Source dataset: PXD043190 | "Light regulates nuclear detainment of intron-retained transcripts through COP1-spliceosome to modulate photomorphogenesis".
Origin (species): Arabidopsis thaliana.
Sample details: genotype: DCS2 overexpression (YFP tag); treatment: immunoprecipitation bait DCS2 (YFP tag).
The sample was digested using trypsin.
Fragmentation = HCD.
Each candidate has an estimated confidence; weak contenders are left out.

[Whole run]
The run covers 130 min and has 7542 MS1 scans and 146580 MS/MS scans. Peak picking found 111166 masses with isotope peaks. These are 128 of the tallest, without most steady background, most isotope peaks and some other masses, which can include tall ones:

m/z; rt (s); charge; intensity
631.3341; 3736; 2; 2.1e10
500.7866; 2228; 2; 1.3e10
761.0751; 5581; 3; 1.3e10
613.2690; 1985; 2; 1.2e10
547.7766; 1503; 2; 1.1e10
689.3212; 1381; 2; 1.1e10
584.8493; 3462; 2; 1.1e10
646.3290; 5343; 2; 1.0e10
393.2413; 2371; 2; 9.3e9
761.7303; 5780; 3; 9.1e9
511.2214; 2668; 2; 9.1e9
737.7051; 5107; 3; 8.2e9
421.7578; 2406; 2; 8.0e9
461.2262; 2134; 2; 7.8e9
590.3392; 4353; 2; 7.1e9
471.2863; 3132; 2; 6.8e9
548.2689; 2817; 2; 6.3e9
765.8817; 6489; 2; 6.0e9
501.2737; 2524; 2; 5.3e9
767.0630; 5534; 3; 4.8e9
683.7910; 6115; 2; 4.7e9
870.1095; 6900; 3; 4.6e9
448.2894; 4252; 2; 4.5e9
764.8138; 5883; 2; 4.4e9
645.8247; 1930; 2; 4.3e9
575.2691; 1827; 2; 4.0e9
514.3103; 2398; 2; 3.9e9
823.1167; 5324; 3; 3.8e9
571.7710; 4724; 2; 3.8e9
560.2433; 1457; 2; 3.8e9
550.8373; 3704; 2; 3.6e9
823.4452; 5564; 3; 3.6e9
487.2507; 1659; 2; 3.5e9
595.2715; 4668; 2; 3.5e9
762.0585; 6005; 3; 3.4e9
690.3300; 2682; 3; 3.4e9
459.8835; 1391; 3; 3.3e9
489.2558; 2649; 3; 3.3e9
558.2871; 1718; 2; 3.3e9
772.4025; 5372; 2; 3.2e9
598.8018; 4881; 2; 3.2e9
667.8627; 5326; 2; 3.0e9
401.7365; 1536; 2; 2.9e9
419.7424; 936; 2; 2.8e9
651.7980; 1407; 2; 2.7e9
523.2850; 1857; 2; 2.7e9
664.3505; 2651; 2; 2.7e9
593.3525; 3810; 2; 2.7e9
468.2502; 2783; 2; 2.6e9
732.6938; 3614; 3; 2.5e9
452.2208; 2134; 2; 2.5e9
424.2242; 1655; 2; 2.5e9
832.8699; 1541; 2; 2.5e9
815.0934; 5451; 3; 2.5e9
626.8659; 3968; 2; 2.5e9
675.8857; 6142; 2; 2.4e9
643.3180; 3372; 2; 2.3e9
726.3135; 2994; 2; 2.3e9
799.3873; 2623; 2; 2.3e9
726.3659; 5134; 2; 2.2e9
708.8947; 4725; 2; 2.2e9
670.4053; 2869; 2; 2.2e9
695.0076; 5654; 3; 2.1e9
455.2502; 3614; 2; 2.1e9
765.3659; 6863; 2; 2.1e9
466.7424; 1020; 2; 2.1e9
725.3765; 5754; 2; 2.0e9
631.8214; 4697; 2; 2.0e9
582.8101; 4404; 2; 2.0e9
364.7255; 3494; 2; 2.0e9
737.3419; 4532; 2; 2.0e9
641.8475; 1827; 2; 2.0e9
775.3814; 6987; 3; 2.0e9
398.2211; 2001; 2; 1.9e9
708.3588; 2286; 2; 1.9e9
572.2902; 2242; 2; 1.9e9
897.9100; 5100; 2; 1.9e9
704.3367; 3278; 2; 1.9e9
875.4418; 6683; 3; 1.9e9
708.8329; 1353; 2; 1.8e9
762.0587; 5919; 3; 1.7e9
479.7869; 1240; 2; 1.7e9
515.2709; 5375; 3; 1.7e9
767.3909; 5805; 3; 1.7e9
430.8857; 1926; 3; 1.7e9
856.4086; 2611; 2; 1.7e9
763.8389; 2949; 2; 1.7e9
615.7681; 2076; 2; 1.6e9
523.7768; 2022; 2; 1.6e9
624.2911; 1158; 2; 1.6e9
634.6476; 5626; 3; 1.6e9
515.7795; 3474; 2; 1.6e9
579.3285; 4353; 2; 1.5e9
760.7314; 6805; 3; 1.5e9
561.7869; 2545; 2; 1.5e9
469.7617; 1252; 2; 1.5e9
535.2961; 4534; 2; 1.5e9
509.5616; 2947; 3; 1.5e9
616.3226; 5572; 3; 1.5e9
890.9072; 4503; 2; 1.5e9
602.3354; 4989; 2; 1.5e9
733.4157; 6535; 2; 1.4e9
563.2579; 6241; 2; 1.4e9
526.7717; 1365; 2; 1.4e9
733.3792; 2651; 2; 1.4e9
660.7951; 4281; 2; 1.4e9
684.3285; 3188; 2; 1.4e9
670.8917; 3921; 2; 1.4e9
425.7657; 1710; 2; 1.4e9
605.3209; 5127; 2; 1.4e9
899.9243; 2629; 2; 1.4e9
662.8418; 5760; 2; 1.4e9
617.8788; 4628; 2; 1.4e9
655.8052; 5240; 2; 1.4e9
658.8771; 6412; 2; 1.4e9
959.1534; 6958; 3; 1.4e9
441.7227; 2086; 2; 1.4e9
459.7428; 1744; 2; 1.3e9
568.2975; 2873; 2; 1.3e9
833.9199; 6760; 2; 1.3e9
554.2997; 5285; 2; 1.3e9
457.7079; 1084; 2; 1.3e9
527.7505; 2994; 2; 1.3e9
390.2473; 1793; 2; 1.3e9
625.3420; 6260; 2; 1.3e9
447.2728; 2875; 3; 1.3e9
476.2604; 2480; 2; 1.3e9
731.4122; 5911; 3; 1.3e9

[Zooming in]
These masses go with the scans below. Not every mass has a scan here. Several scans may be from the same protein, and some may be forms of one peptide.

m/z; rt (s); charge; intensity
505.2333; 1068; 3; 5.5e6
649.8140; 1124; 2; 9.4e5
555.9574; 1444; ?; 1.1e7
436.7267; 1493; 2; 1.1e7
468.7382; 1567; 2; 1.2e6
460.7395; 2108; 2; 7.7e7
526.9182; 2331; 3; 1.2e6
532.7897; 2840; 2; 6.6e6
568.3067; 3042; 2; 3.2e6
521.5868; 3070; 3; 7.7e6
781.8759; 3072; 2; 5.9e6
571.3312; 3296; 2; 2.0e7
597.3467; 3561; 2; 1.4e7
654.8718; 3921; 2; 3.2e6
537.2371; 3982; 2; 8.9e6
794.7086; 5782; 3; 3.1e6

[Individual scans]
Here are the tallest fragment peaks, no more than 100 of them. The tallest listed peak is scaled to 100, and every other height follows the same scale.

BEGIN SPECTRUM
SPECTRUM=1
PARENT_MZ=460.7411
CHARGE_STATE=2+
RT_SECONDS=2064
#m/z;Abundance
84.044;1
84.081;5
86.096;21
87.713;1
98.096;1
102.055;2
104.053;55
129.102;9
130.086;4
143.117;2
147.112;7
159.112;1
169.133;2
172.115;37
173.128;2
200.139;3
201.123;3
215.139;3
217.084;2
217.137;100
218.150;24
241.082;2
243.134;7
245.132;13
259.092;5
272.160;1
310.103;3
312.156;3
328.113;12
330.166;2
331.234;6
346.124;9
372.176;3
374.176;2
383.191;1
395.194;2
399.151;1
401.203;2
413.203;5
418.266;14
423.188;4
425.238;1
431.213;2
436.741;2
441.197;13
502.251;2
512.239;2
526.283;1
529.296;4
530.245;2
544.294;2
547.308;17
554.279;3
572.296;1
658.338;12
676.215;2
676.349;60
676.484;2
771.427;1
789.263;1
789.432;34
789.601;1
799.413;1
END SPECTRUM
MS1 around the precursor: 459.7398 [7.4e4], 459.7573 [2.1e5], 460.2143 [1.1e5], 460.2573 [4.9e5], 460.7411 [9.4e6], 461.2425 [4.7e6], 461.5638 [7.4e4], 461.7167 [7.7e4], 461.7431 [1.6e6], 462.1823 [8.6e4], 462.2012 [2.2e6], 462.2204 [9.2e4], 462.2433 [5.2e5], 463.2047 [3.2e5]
Labelled peaks: y1 at 147.11, y2 at 218.15, y3 at 331.23, y4 at 418.27, y5 at 547.31, y6 at 676.35, y7 at 789.43, b2 at 245.13, b3 at 374.18, y1-H2O at 129.10, y1-NH3 at 130.09, y2-H2O at 200.14, y2-NH3 at 201.12, y5-H2O at 529.30, y6-H2O at 658.34, y6-NH3(2+) at 330.17, y7-H2O at 771.43, a2 at 217.14, internal-LE-CO at 215.14, internal-ES at 217.08, internal-EE-H2O at 241.08, internal-LE at 243.13, internal-EE at 259.09, internal-SIA at 272.16, internal-EES-H2O at 328.11, internal-EES at 346.12, internal-LEE at 372.18, internal-ESIA at 401.20, imm(E-H2O) at 84.04, imm(K-NH3) at 84.08, imm(L/I) at 86.10, imm(E) at 102.06, imm(M) at 104.05
Top candidate: MLEESIAK, probability 0.99

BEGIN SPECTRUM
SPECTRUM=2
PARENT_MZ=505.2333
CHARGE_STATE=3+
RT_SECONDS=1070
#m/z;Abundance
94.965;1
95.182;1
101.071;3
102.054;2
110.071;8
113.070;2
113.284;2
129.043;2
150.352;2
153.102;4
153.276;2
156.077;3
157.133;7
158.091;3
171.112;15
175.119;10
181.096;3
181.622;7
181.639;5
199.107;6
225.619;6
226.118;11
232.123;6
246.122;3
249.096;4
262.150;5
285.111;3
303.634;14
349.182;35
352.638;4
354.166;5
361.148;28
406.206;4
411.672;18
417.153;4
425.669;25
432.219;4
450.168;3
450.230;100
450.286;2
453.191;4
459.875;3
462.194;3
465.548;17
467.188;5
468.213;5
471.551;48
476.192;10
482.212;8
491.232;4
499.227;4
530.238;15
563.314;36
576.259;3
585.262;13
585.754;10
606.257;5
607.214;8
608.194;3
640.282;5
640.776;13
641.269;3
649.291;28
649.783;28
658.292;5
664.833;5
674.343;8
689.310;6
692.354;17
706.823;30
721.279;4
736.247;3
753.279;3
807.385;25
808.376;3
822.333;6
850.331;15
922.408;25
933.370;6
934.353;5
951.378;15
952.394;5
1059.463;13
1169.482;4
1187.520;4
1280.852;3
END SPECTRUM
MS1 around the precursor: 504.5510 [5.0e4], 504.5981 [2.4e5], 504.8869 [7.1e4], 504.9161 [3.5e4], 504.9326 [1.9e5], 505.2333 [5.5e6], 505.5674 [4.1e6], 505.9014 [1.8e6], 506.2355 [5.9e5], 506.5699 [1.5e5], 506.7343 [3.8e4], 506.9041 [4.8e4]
Labelled peaks: y1 at 175.12, y2 at 262.15, y3 at 349.18, y4 at 450.23, y4(2+) at 225.62, y5 at 563.31, y6 at 692.35, y7 at 807.39, y8 at 922.41, y9 at 1059.46, y9(2+) at 530.24, y10 at 1187.52, y11(2+) at 658.29, y12(2+) at 706.82, y12(3+) at 471.55, b2 at 199.11, b7 at 822.33, b7(2+) at 411.67, b8 at 951.38, b8(2+) at 476.19, y1-NH3 at 158.09, y4-H2O at 432.22, y6-H2O at 674.34, y8-NH3(2+) at 453.19, y10-H2O(2+) at 585.26, y10-NH3(2+) at 585.75, y11-H2O(2+) at 649.29, y11-NH3(2+) at 649.78, b2-H2O at 181.10, b8-H2O at 933.37, b8-NH3 at 934.35, b8-H2O(2+) at 467.19, a2 at 171.11, parent-H2O(3+) at 499.23, internal-PQ at 226.12, internal-PQQH at 491.23, internal-PQQHD at 606.26, imm(Q) at 101.07, imm(E) at 102.05, imm(H) at 110.07
Top candidate: TPQQHDDELTSSR, probability 0.99

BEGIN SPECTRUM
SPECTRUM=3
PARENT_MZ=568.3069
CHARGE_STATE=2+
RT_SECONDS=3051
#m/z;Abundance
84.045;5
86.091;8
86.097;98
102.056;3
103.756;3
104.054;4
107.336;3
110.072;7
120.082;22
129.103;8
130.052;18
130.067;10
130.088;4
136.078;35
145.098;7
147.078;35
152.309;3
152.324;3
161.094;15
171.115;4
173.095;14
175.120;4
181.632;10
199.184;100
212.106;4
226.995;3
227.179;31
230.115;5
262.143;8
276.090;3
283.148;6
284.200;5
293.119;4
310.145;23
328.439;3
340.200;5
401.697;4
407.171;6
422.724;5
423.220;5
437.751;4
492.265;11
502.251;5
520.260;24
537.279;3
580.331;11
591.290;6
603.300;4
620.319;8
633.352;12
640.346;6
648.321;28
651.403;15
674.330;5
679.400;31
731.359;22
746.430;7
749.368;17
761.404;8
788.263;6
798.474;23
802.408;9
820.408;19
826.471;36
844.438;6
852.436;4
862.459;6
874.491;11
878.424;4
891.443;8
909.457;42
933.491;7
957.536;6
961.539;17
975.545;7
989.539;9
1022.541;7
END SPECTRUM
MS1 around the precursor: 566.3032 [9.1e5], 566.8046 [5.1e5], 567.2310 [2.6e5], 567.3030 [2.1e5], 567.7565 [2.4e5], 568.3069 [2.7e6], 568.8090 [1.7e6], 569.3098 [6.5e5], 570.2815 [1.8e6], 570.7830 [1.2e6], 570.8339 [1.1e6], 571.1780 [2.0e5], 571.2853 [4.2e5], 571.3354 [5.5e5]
Labelled peaks: y2 at 161.09, y3 at 262.14, y6 at 640.35, y8 at 852.44, y9 at 909.46, y10 at 1022.54, b2 at 227.18, b3 at 284.20, b7 at 746.43, b8 at 874.49, b8(2+) at 437.75, b9 at 975.55, y9-H2O at 891.44, b9-H2O at 957.54, a2 at 199.18, internal-GPDH at 407.17, imm(Q-NH3) at 84.05, imm(L/I) at 86.10, imm(H) at 110.07
Top candidate: LLGPDHIQTAA, probability 0.99

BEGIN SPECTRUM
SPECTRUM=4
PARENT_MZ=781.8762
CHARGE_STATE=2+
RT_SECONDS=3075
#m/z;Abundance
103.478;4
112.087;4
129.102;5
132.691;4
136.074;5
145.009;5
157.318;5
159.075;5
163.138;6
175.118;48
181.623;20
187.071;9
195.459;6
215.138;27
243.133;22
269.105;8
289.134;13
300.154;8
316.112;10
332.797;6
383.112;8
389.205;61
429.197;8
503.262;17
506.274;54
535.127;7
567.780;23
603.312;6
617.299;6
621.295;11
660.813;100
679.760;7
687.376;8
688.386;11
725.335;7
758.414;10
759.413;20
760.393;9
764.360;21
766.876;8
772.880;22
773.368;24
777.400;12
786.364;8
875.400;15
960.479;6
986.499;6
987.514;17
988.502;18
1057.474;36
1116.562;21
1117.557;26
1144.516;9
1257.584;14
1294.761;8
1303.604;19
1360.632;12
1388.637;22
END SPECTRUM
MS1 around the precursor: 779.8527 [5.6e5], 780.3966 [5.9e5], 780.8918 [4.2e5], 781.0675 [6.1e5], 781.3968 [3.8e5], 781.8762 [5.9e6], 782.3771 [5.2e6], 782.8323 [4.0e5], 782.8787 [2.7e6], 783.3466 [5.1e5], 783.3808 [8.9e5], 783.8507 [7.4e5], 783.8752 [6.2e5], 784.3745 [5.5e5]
Labelled peaks: y1 at 175.12, y4 at 506.27, y5 at 621.30, y6 at 777.40, y6(2+) at 389.21, y8(2+) at 503.26, y9(2+) at 567.78, y11(2+) at 660.81, y12(2+) at 725.34, b2 at 243.13, b3 at 300.15, b4 at 429.20, b9 at 1057.47, b10 at 1144.52, b11 at 1257.58, b12 at 1388.64, y2-NH3 at 289.13, y7-NH3 at 875.40, y8-H2O at 987.51, y11-NH3 at 1303.60, a2 at 215.14, a12 at 1360.63, parent-H2O(2+) at 772.88, parent-NH3(2+) at 773.37, internal-EG-CO at 159.08, internal-EG at 187.07, internal-EGE at 316.11, imm(R-NH3) at 112.09
Top candidate: LEGEEIDRDSIMR, probability 0.99

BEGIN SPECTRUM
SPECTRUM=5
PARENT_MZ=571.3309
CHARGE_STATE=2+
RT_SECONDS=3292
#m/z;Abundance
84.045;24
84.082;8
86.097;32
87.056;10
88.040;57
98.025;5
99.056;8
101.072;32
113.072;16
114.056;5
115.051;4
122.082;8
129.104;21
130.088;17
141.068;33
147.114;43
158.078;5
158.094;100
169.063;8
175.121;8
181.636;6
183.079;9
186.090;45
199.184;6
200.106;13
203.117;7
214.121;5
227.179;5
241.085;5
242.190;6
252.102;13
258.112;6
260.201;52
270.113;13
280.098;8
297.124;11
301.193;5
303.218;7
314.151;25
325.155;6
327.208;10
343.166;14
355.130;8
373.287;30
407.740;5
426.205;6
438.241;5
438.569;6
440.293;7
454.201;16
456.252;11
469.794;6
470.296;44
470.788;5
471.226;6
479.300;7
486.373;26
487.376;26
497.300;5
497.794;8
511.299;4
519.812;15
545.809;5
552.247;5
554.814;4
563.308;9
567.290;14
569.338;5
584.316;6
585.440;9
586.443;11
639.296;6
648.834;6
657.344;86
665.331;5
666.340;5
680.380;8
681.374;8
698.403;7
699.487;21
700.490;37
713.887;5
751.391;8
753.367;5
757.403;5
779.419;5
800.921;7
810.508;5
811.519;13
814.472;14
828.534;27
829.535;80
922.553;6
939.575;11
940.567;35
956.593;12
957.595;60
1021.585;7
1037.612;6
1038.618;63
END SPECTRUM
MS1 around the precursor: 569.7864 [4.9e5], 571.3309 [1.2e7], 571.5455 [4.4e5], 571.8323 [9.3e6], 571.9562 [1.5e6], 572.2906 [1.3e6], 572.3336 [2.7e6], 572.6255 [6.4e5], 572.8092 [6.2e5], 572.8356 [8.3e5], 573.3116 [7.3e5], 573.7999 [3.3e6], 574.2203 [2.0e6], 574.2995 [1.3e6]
Labelled peaks: y1 at 147.11, y2 at 260.20, y3 at 373.29, y4 at 486.37, y5 at 585.44, y6 at 699.49, y7 at 828.53, y8 at 956.59, b2 at 186.09, b3 at 314.15, y1-H2O at 129.10, y1-NH3 at 130.09, y2-H2O at 242.19, y8-NH3 at 939.58, y8-H2O(2+) at 469.79, b2-NH3 at 169.06, b3-NH3 at 297.12, b7-H2O at 751.39, a1 at 87.06, a2 at 158.09, internal-ENV-H2O at 325.16, internal-NVL at 327.21, internal-ENV at 343.17, internal-NVLI at 440.29, internal-ENVL at 456.25, internal-QENV at 471.23, imm(E-H2O) at 84.05, imm(K-NH3) at 84.08, imm(L/I) at 86.10, imm(Q) at 101.07
Top candidate: NAQENVLILK, probability 0.99

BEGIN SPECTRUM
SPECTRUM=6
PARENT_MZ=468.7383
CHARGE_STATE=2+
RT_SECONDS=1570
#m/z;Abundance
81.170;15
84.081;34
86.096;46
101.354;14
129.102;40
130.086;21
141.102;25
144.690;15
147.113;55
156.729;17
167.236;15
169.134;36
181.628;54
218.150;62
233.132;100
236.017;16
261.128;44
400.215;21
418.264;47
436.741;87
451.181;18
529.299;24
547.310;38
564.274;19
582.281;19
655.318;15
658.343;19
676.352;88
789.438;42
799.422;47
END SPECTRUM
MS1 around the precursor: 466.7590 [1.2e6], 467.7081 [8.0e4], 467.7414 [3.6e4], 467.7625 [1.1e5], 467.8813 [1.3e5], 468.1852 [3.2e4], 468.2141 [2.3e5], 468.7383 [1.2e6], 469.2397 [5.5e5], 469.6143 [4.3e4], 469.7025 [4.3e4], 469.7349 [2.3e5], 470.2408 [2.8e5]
Against scan 1, the neutral mass is about 15.99 Da heavier. Shared peaks include that scan's y1, y2, y4, y5, y6 and y7. Moved by the same mass: that scan's b2 to 261.13.
Labelled peaks: y1 at 147.11, y2 at 218.15, y4 at 418.26, y5 at 547.31, y6 at 676.35, y7 at 789.44, b2 at 261.13, y1-H2O at 129.10, y1-NH3 at 130.09, y5-H2O at 529.30, y6-H2O at 658.34, a2 at 233.13, parent-CH4SO(2+) at 436.74, imm(K-NH3) at 84.08, imm(L/I) at 86.10
Top candidate: M[Oxidation]LEESIAK, probability 0.99

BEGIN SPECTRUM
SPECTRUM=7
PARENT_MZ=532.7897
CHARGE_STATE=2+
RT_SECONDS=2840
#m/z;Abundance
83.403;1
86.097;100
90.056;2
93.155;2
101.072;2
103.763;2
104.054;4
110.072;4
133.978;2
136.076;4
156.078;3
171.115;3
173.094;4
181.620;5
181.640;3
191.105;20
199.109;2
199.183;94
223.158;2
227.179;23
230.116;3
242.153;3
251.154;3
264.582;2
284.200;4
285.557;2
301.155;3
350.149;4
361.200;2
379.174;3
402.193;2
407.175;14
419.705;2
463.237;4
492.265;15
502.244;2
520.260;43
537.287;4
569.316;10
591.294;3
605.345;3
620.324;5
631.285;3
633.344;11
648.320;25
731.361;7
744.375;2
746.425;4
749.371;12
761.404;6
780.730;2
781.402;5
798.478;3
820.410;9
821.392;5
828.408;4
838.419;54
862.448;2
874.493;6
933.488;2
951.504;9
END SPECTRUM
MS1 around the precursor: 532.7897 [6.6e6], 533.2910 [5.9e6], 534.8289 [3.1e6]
Against scan 3, the neutral mass is about 71.03 Da lighter. The peaks in common include that scan's b2, b3, b7 and b8. Moved by the same mass: that scan's y2 to 90.06 (y1 here), y3 to 191.11 (y2 here), y6 to 569.32 (y5 here), y8 to 781.40 (y7 here), y9 to 838.42 (y8 here).
Labelled peaks: y1 at 90.06, y2 at 191.11, y5 at 569.32, y7 at 781.40, y8 at 838.42, y8(2+) at 419.71, y9 at 951.50, b2 at 227.18, b3 at 284.20, b6 at 633.34, b7 at 746.43, b8 at 874.49, y2-H2O at 173.09, y3-H2O at 301.16, y8-H2O at 820.41, y8-NH3 at 821.39, y9-H2O at 933.49, a2 at 199.18, a6 at 605.35, internal-LG at 171.12, internal-HI-CO at 223.16, internal-QT at 230.12, internal-IQ at 242.15, internal-HI at 251.15, internal-PDH at 350.15, internal-GPDH at 407.18, internal-PDHI at 463.24, internal-PDHIQ at 591.29, imm(L/I) at 86.10, imm(Q) at 101.07, imm(H) at 110.07
Top candidate: LLGPDHIQTA, probability 0.99

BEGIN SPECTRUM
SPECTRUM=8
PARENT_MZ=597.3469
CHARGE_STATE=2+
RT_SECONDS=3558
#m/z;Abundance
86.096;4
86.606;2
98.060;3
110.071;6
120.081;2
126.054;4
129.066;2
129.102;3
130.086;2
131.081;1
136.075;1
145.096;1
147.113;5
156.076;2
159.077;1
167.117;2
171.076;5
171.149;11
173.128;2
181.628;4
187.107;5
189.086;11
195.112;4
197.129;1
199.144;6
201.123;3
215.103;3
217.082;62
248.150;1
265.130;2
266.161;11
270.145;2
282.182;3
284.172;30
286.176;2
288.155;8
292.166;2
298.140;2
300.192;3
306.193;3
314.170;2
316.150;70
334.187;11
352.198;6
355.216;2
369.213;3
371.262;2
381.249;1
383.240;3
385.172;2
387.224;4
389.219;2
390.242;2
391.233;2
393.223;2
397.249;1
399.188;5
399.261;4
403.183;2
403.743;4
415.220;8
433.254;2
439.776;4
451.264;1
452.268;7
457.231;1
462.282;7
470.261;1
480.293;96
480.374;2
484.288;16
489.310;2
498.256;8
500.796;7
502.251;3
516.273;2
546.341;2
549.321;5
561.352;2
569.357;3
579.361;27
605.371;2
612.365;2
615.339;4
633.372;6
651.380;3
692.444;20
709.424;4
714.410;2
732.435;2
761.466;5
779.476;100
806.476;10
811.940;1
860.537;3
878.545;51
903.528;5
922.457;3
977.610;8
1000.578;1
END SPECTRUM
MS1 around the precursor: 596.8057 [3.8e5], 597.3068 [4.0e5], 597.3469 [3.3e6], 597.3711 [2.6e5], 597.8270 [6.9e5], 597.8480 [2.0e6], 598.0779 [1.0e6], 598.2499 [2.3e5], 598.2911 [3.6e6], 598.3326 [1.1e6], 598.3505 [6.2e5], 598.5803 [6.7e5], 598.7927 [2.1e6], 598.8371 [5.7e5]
Labelled peaks: y1 at 147.11, y2 at 284.17, y3 at 383.24, y4 at 480.29, y5 at 579.36, y6 at 692.44, y7 at 779.48, y7(2+) at 390.24, y8 at 878.55, y8(2+) at 439.78, y9 at 977.61, y9(2+) at 489.31, b2 at 217.08, b3 at 316.15, b4 at 415.22, b5 at 502.25, b6 at 615.34, y1-H2O at 129.10, y1-NH3 at 130.09, y2-H2O at 266.16, y4-H2O at 462.28, y7-H2O at 761.47, y8-H2O at 860.54, b3-H2O at 298.14, a2 at 189.09, a3 at 288.16, a4 at 387.22, internal-VV-CO at 171.15, internal-SL-CO at 173.13, internal-VS at 187.11, internal-VP at 197.13, internal-VV at 199.14, internal-SL at 201.12, internal-DV at 215.10, internal-VSL-H2O at 282.18, internal-VVS at 286.18, internal-VSL at 300.19, internal-DVV at 314.17, internal-PVH at 334.19, internal-VVSL at 399.26, internal-VPVH at 433.25, imm(L/I) at 86.10, imm(H) at 110.07
Top candidate: TDVVSLVPVHK, probability 0.99

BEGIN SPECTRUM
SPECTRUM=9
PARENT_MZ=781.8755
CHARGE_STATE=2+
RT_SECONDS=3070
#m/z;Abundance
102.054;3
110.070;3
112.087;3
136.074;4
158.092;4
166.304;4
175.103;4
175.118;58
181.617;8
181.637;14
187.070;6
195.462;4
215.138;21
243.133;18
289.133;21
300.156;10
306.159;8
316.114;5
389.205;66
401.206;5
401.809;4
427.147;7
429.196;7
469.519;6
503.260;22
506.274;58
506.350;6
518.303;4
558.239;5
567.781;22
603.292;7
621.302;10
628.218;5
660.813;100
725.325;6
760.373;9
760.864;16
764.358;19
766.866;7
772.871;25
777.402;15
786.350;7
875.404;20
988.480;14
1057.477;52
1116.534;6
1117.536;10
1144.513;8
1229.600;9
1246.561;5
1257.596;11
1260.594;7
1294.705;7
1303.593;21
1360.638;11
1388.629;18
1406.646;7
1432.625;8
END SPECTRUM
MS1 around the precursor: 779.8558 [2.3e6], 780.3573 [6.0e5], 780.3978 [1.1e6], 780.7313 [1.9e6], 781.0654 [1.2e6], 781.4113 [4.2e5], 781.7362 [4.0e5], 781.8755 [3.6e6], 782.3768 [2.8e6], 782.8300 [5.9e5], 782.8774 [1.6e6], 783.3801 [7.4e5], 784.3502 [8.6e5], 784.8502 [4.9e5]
The same precursor as scan 4 and at about the same time. The peaks in common include scan 4's y1, y4, y5, y6, y6(2+), y8(2+), y9(2+) and y11(2+).
Labelled peaks: y1 at 175.12, y2 at 306.16, y4 at 506.27, y5 at 621.30, y6 at 777.40, y6(2+) at 389.21, y8(2+) at 503.26, y9(2+) at 567.78, y11(2+) at 660.81, b2 at 243.13, b3 at 300.16, b4 at 429.20, b5 at 558.24, b7 at 786.35, b9 at 1057.48, b10 at 1144.51, b11 at 1257.60, b12 at 1388.63, y1-NH3 at 158.09, y2-NH3 at 289.13, y5-H2O at 603.29, y6-NH3 at 760.37, y7-NH3 at 875.40, y8-NH3 at 988.48, y9-H2O at 1116.53, y9-NH3 at 1117.54, y10-NH3 at 1246.56, y11-NH3 at 1303.59, y12-NH3 at 1432.63, a2 at 215.14, a11 at 1229.60, a12 at 1360.64, parent-H2O(2+) at 772.87, internal-EG at 187.07, internal-EGE at 316.11, imm(E) at 102.05, imm(R-NH3) at 112.09
Top candidate: LEGEEIDRDSIMR, probability 0.99

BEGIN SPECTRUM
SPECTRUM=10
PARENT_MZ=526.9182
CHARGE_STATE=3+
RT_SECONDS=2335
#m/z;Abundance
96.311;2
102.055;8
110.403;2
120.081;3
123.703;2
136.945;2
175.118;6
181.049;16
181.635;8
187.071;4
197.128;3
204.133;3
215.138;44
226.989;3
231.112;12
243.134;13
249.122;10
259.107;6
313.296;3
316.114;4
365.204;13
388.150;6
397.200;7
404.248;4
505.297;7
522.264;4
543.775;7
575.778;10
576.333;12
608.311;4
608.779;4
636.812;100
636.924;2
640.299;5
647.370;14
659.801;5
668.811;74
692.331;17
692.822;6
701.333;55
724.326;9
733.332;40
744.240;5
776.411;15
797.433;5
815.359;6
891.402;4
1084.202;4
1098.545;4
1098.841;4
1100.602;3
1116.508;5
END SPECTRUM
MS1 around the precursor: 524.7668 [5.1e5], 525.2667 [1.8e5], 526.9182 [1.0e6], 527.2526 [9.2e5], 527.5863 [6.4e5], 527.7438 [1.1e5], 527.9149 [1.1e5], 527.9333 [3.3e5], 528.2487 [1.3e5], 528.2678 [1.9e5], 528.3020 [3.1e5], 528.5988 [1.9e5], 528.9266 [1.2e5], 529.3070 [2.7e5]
Relative to scan 4, the neutral mass is about 15.99 Da heavier. Recurring here: scan 4's b2 and y1. Shifted by that mass, divided by the ion's charge: scan 4's y4 to 522.26, y6(2+) to 397.20, y9(2+) to 575.78, y11(2+) to 668.81, y12(2+) to 733.33.
Labelled peaks: y1 at 175.12, y4 at 522.26, y6(2+) at 397.20, y9(2+) at 575.78, y10(2+) at 640.30, y11(2+) at 668.81, y12(2+) at 733.33, b2 at 243.13, y6-CH4SO(2+) at 365.20, y7-NH3 at 891.40, y9-CH4SO(2+) at 543.78, y11-CH4SO(2+) at 636.81, y11-H2O(2+) at 659.80, y12-CH4SO(2+) at 701.33, y12-H2O(2+) at 724.33, a2 at 215.14, internal-EGE at 316.11, imm(E) at 102.06
Top candidate: LEGEEIDRDSIM[Oxidation]R, probability 0.99

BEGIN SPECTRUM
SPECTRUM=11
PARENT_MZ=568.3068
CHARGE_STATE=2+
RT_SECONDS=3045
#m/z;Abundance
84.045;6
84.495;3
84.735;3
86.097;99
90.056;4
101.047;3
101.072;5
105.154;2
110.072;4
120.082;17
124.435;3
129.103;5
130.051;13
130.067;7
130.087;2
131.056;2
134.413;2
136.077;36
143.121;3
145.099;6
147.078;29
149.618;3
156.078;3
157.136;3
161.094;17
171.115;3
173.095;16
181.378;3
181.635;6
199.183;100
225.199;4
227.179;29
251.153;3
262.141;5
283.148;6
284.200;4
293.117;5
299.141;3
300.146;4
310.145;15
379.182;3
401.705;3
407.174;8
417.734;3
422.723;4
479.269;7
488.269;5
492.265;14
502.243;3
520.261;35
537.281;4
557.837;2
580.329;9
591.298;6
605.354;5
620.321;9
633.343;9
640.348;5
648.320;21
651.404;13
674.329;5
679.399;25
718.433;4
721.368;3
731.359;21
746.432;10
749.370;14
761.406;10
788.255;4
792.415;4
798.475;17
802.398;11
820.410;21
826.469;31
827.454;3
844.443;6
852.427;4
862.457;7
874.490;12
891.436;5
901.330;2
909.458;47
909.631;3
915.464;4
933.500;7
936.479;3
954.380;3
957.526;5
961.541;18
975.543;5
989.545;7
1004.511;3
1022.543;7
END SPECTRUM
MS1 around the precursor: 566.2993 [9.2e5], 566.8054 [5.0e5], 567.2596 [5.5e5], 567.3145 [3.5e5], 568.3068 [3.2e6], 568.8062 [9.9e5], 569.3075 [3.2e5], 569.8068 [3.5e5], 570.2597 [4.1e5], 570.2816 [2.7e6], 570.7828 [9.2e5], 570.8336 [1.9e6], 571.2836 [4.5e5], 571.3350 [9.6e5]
Same precursor as scan 3 and at about the same time. Shared peaks include that scan's b8, b9, y2, y3, y6, y8, y9 and y10.
Labelled peaks: y1 at 90.06, y2 at 161.09, y3 at 262.14, y6 at 640.35, y8 at 852.43, y9 at 909.46, y10 at 1022.54, b2 at 227.18, b3 at 284.20, b6 at 633.34, b7 at 746.43, b8 at 874.49, b9 at 975.54, b9(2+) at 488.27, y9-H2O at 891.44, y10-H2O at 1004.51, b9-H2O at 957.53, b9-H2O(2+) at 479.27, a2 at 199.18, a7 at 718.43, internal-GPDH at 407.17, internal-PDHIQ at 591.30, imm(Q-NH3) at 84.05, imm(L/I) at 86.10, imm(Q) at 101.07, imm(H) at 110.07
Top candidate: LLGPDHIQTAA, probability 0.99

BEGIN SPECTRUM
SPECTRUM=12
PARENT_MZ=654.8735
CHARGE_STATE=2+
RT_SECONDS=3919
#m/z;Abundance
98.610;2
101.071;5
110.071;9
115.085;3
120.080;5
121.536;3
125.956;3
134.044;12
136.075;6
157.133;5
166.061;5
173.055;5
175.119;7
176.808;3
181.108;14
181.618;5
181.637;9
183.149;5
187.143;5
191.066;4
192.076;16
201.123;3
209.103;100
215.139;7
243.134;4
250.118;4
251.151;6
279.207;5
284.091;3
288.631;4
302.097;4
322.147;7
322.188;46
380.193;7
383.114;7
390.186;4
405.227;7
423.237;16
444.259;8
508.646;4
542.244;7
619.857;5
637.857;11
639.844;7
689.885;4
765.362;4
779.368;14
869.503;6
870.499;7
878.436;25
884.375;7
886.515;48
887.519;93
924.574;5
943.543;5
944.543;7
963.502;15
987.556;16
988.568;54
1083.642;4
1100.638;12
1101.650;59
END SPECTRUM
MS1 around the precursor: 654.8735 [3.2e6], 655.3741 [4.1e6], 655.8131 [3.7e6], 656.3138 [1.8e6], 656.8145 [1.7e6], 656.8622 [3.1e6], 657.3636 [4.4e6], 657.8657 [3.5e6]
Labelled peaks: y1 at 175.12, y7 at 886.52, y8 at 987.56, y9 at 1100.64, b2 at 209.10, b3 at 322.19, b4 at 423.24, b4-H2O at 405.23, a2 at 181.11, imm(Q) at 101.07, imm(H) at 110.07, imm(Y) at 136.08
Top candidate: AHLTPPLQYIR, probability 0.65

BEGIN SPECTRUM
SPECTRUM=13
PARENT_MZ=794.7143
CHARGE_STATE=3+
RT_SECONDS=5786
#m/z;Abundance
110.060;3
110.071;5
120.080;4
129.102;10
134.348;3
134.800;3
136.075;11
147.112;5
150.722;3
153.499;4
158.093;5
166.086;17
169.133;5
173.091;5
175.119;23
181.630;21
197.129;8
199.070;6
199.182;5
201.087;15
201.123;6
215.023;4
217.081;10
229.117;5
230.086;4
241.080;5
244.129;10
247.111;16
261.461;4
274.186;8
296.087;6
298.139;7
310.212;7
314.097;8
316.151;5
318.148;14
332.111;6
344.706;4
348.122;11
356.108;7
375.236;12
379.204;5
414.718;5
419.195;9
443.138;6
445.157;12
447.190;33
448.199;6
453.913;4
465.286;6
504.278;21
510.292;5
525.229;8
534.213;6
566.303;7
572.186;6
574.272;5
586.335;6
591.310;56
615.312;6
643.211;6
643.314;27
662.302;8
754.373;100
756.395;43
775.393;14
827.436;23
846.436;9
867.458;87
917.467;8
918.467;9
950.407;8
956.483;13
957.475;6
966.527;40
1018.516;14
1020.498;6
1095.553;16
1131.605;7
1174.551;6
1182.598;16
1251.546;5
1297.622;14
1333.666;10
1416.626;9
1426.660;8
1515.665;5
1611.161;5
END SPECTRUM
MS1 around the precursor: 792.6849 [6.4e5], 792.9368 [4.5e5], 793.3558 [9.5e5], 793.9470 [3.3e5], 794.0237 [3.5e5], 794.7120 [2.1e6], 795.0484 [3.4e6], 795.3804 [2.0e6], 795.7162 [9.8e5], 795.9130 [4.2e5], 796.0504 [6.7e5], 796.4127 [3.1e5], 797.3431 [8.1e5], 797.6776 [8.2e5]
Labelled peaks: y1 at 175.12, y2 at 274.19, y3 at 375.24, y4 at 504.28, y5 at 591.31, y6 at 754.37, y7 at 867.46, y8 at 966.53, y10 at 1182.60, y11 at 1297.62, y12 at 1426.66, b2 at 247.11, b3 at 318.15, b4 at 447.19, b6 at 643.31, b7 at 756.40, b8 at 827.44, b9 at 956.48, b13 at 1416.63, y1-NH3 at 158.09, y4-NH3(2+) at 244.13, a4 at 419.20, internal-PV-CO at 169.13, internal-AE-CO at 173.09, internal-PV at 197.13, internal-SE-H2O at 199.07, internal-AE at 201.09, internal-TV at 201.12, internal-SE at 217.08, internal-EV at 229.12, internal-AEP at 298.14, internal-PVL at 310.21, internal-EDS-H2O at 314.10, internal-SEV at 316.15, internal-EDS at 332.11, internal-M[Oxidation]AE at 348.12, internal-AEED at 445.16, internal-PVLAE at 510.29, imm(Y) at 136.08
Top candidate: VM[Oxidation]AEPVLAEEDSEVLYSETVR, probability 0.99

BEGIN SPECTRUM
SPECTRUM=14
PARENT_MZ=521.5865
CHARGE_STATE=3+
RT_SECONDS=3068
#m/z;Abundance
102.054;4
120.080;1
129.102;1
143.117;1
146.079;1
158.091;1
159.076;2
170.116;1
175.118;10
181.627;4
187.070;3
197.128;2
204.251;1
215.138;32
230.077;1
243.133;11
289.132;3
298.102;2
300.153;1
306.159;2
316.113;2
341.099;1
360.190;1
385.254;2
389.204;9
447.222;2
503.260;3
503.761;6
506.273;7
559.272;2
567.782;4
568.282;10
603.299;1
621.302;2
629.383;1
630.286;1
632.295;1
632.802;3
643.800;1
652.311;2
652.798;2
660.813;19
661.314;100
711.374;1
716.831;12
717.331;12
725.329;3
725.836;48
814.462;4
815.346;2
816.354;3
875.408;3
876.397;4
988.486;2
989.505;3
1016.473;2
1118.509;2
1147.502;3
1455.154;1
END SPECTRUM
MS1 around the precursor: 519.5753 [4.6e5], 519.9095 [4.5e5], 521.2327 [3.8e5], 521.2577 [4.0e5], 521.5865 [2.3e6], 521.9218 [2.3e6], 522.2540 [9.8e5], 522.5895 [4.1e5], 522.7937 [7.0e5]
Same neutral mass as scan 4, in a different charge state and at about the same time. Recurring here: scan 4's y1, y4, y5, y6(2+), y8(2+), y9(2+), y11(2+) and y12(2+).
Labelled peaks: y1 at 175.12, y2 at 306.16, y4 at 506.27, y5 at 621.30, y6(2+) at 389.20, y8(2+) at 503.26, y9(2+) at 567.78, y10(2+) at 632.30, y11(2+) at 660.81, y12(2+) at 725.33, b2 at 243.13, b3 at 300.15, y1-NH3 at 158.09, y2-NH3 at 289.13, y5-H2O at 603.30, y7-NH3 at 875.41, y8-NH3 at 988.49, y9-NH3(2+) at 559.27, y12-NH3(2+) at 716.83, a2 at 215.14, internal-EGE-H2O at 298.10, internal-EGE at 316.11, imm(E) at 102.05, y12-NH3(2+) isotope at 717.33
Top candidate: LEGEEIDRDSIMR, probability 0.99

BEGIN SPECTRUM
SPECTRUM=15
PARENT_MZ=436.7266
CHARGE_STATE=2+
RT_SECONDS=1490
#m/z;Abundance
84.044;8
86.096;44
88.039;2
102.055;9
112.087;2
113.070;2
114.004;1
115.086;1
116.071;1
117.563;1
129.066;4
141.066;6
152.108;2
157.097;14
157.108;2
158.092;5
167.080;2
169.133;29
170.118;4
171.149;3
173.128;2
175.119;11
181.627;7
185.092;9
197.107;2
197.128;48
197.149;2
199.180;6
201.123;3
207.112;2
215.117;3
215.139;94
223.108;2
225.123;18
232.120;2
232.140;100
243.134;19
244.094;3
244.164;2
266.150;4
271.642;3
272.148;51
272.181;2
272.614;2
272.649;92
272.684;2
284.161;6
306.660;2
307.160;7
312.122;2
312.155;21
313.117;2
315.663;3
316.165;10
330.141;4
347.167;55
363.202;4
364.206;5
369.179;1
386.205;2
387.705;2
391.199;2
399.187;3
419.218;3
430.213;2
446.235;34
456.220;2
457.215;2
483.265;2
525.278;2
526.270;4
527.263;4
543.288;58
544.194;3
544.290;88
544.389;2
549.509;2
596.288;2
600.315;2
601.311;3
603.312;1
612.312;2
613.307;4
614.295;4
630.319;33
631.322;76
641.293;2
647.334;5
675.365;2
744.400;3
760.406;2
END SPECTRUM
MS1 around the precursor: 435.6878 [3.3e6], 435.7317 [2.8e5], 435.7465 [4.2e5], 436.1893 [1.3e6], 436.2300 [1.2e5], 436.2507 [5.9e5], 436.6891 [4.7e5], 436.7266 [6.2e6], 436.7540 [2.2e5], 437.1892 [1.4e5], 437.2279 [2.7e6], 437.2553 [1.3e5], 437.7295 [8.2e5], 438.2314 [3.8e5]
Labelled peaks: y1 at 175.12, y2 at 232.14, y3 at 347.17, y4 at 446.24, y5 at 543.29, y5(2+) at 272.15, y6 at 630.32, y6(2+) at 315.66, b2 at 243.13, y1-H2O at 157.11, y1-NH3 at 158.09, y3-NH3 at 330.14, y5-H2O at 525.28, y6-H2O at 612.31, y6-H2O(2+) at 306.66, y7-H2O(2+) at 363.20, b2-H2O at 225.12, b3-H2O at 312.16, a1 at 102.06, a2 at 215.14, internal-SP-CO at 157.10, internal-SP-H2O at 167.08, internal-PV-CO at 169.13, internal-LS-CO at 173.13, internal-SP at 185.09, internal-PV at 197.13, internal-LS at 201.12, internal-SPV-H2O at 266.15, internal-SPV at 284.16, internal-PVDG at 369.18, internal-SPVD at 399.19, imm(E-H2O) at 84.04, imm(L/I) at 86.10, imm(D) at 88.04, imm(R-NH3) at 112.09
Top candidate: ELSPVDGR, probability 0.99

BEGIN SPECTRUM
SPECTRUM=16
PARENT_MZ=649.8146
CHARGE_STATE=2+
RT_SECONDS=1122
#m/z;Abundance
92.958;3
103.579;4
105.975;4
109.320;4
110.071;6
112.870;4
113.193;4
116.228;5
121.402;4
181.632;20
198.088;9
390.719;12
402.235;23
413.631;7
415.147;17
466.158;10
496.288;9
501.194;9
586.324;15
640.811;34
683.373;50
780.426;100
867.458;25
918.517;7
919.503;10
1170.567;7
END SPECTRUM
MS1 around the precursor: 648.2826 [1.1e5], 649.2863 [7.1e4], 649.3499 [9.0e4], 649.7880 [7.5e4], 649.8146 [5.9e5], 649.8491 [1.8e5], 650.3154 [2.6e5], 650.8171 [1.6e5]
Labelled peaks: y4 at 402.24, y6 at 586.32, y7 at 683.37, y8 at 780.43, y8(2+) at 390.72, y9 at 867.46, y12 at 1170.57, b2-H2O at 198.09, b4-NH3 at 415.15, b5-H2O at 501.19, parent-H2O(2+) at 640.81
Top candidate: QSDTSPPPSPASK, probability 0.99

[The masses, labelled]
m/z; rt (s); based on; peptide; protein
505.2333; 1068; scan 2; TPQQHDDELTSSR; REC1
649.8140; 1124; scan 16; QSDTSPPPSPASK; REC1
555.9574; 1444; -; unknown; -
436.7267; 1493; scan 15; ELSPVDGR; REC1 (or a close relative)
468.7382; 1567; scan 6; M[Oxidation]LEESIAK; REC1
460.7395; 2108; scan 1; MLEESIAK; REC1
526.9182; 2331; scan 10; LEGEEIDRDSIM[Oxidation]R; REC1
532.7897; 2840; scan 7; LLGPDHIQTA; REC1
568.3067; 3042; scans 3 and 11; LLGPDHIQTAA; REC1
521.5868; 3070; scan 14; LEGEEIDRDSIMR; REC1
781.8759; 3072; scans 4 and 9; LEGEEIDRDSIMR; REC1
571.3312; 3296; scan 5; NAQENVLILK; REC1
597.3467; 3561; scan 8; TDVVSLVPVHK; REC1
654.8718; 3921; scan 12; AHLTPPLQYIR (uncertain); REC1, if the peptide is right
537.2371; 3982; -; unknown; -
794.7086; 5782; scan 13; VM[Oxidation]AEPVLAEEDSEVLYSETVR; REC1

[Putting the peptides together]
- Scans 1, 2, 3, 4, 5, 6, 7, 8, 9, 10, 11, 13, 14, 15 and 16: 10 peptides of Protein REDUCED CHLOROPLAST COVERAGE 1 (REC1, F4HS99). These scans cover residues 145-157, 373-393, 513-525, 531-551, 638-647, 697-704, 853-863 and 1039-1049 of its 1797 residues. 1 of the peptides could also come from a close relative. Scan 12 may belong here too.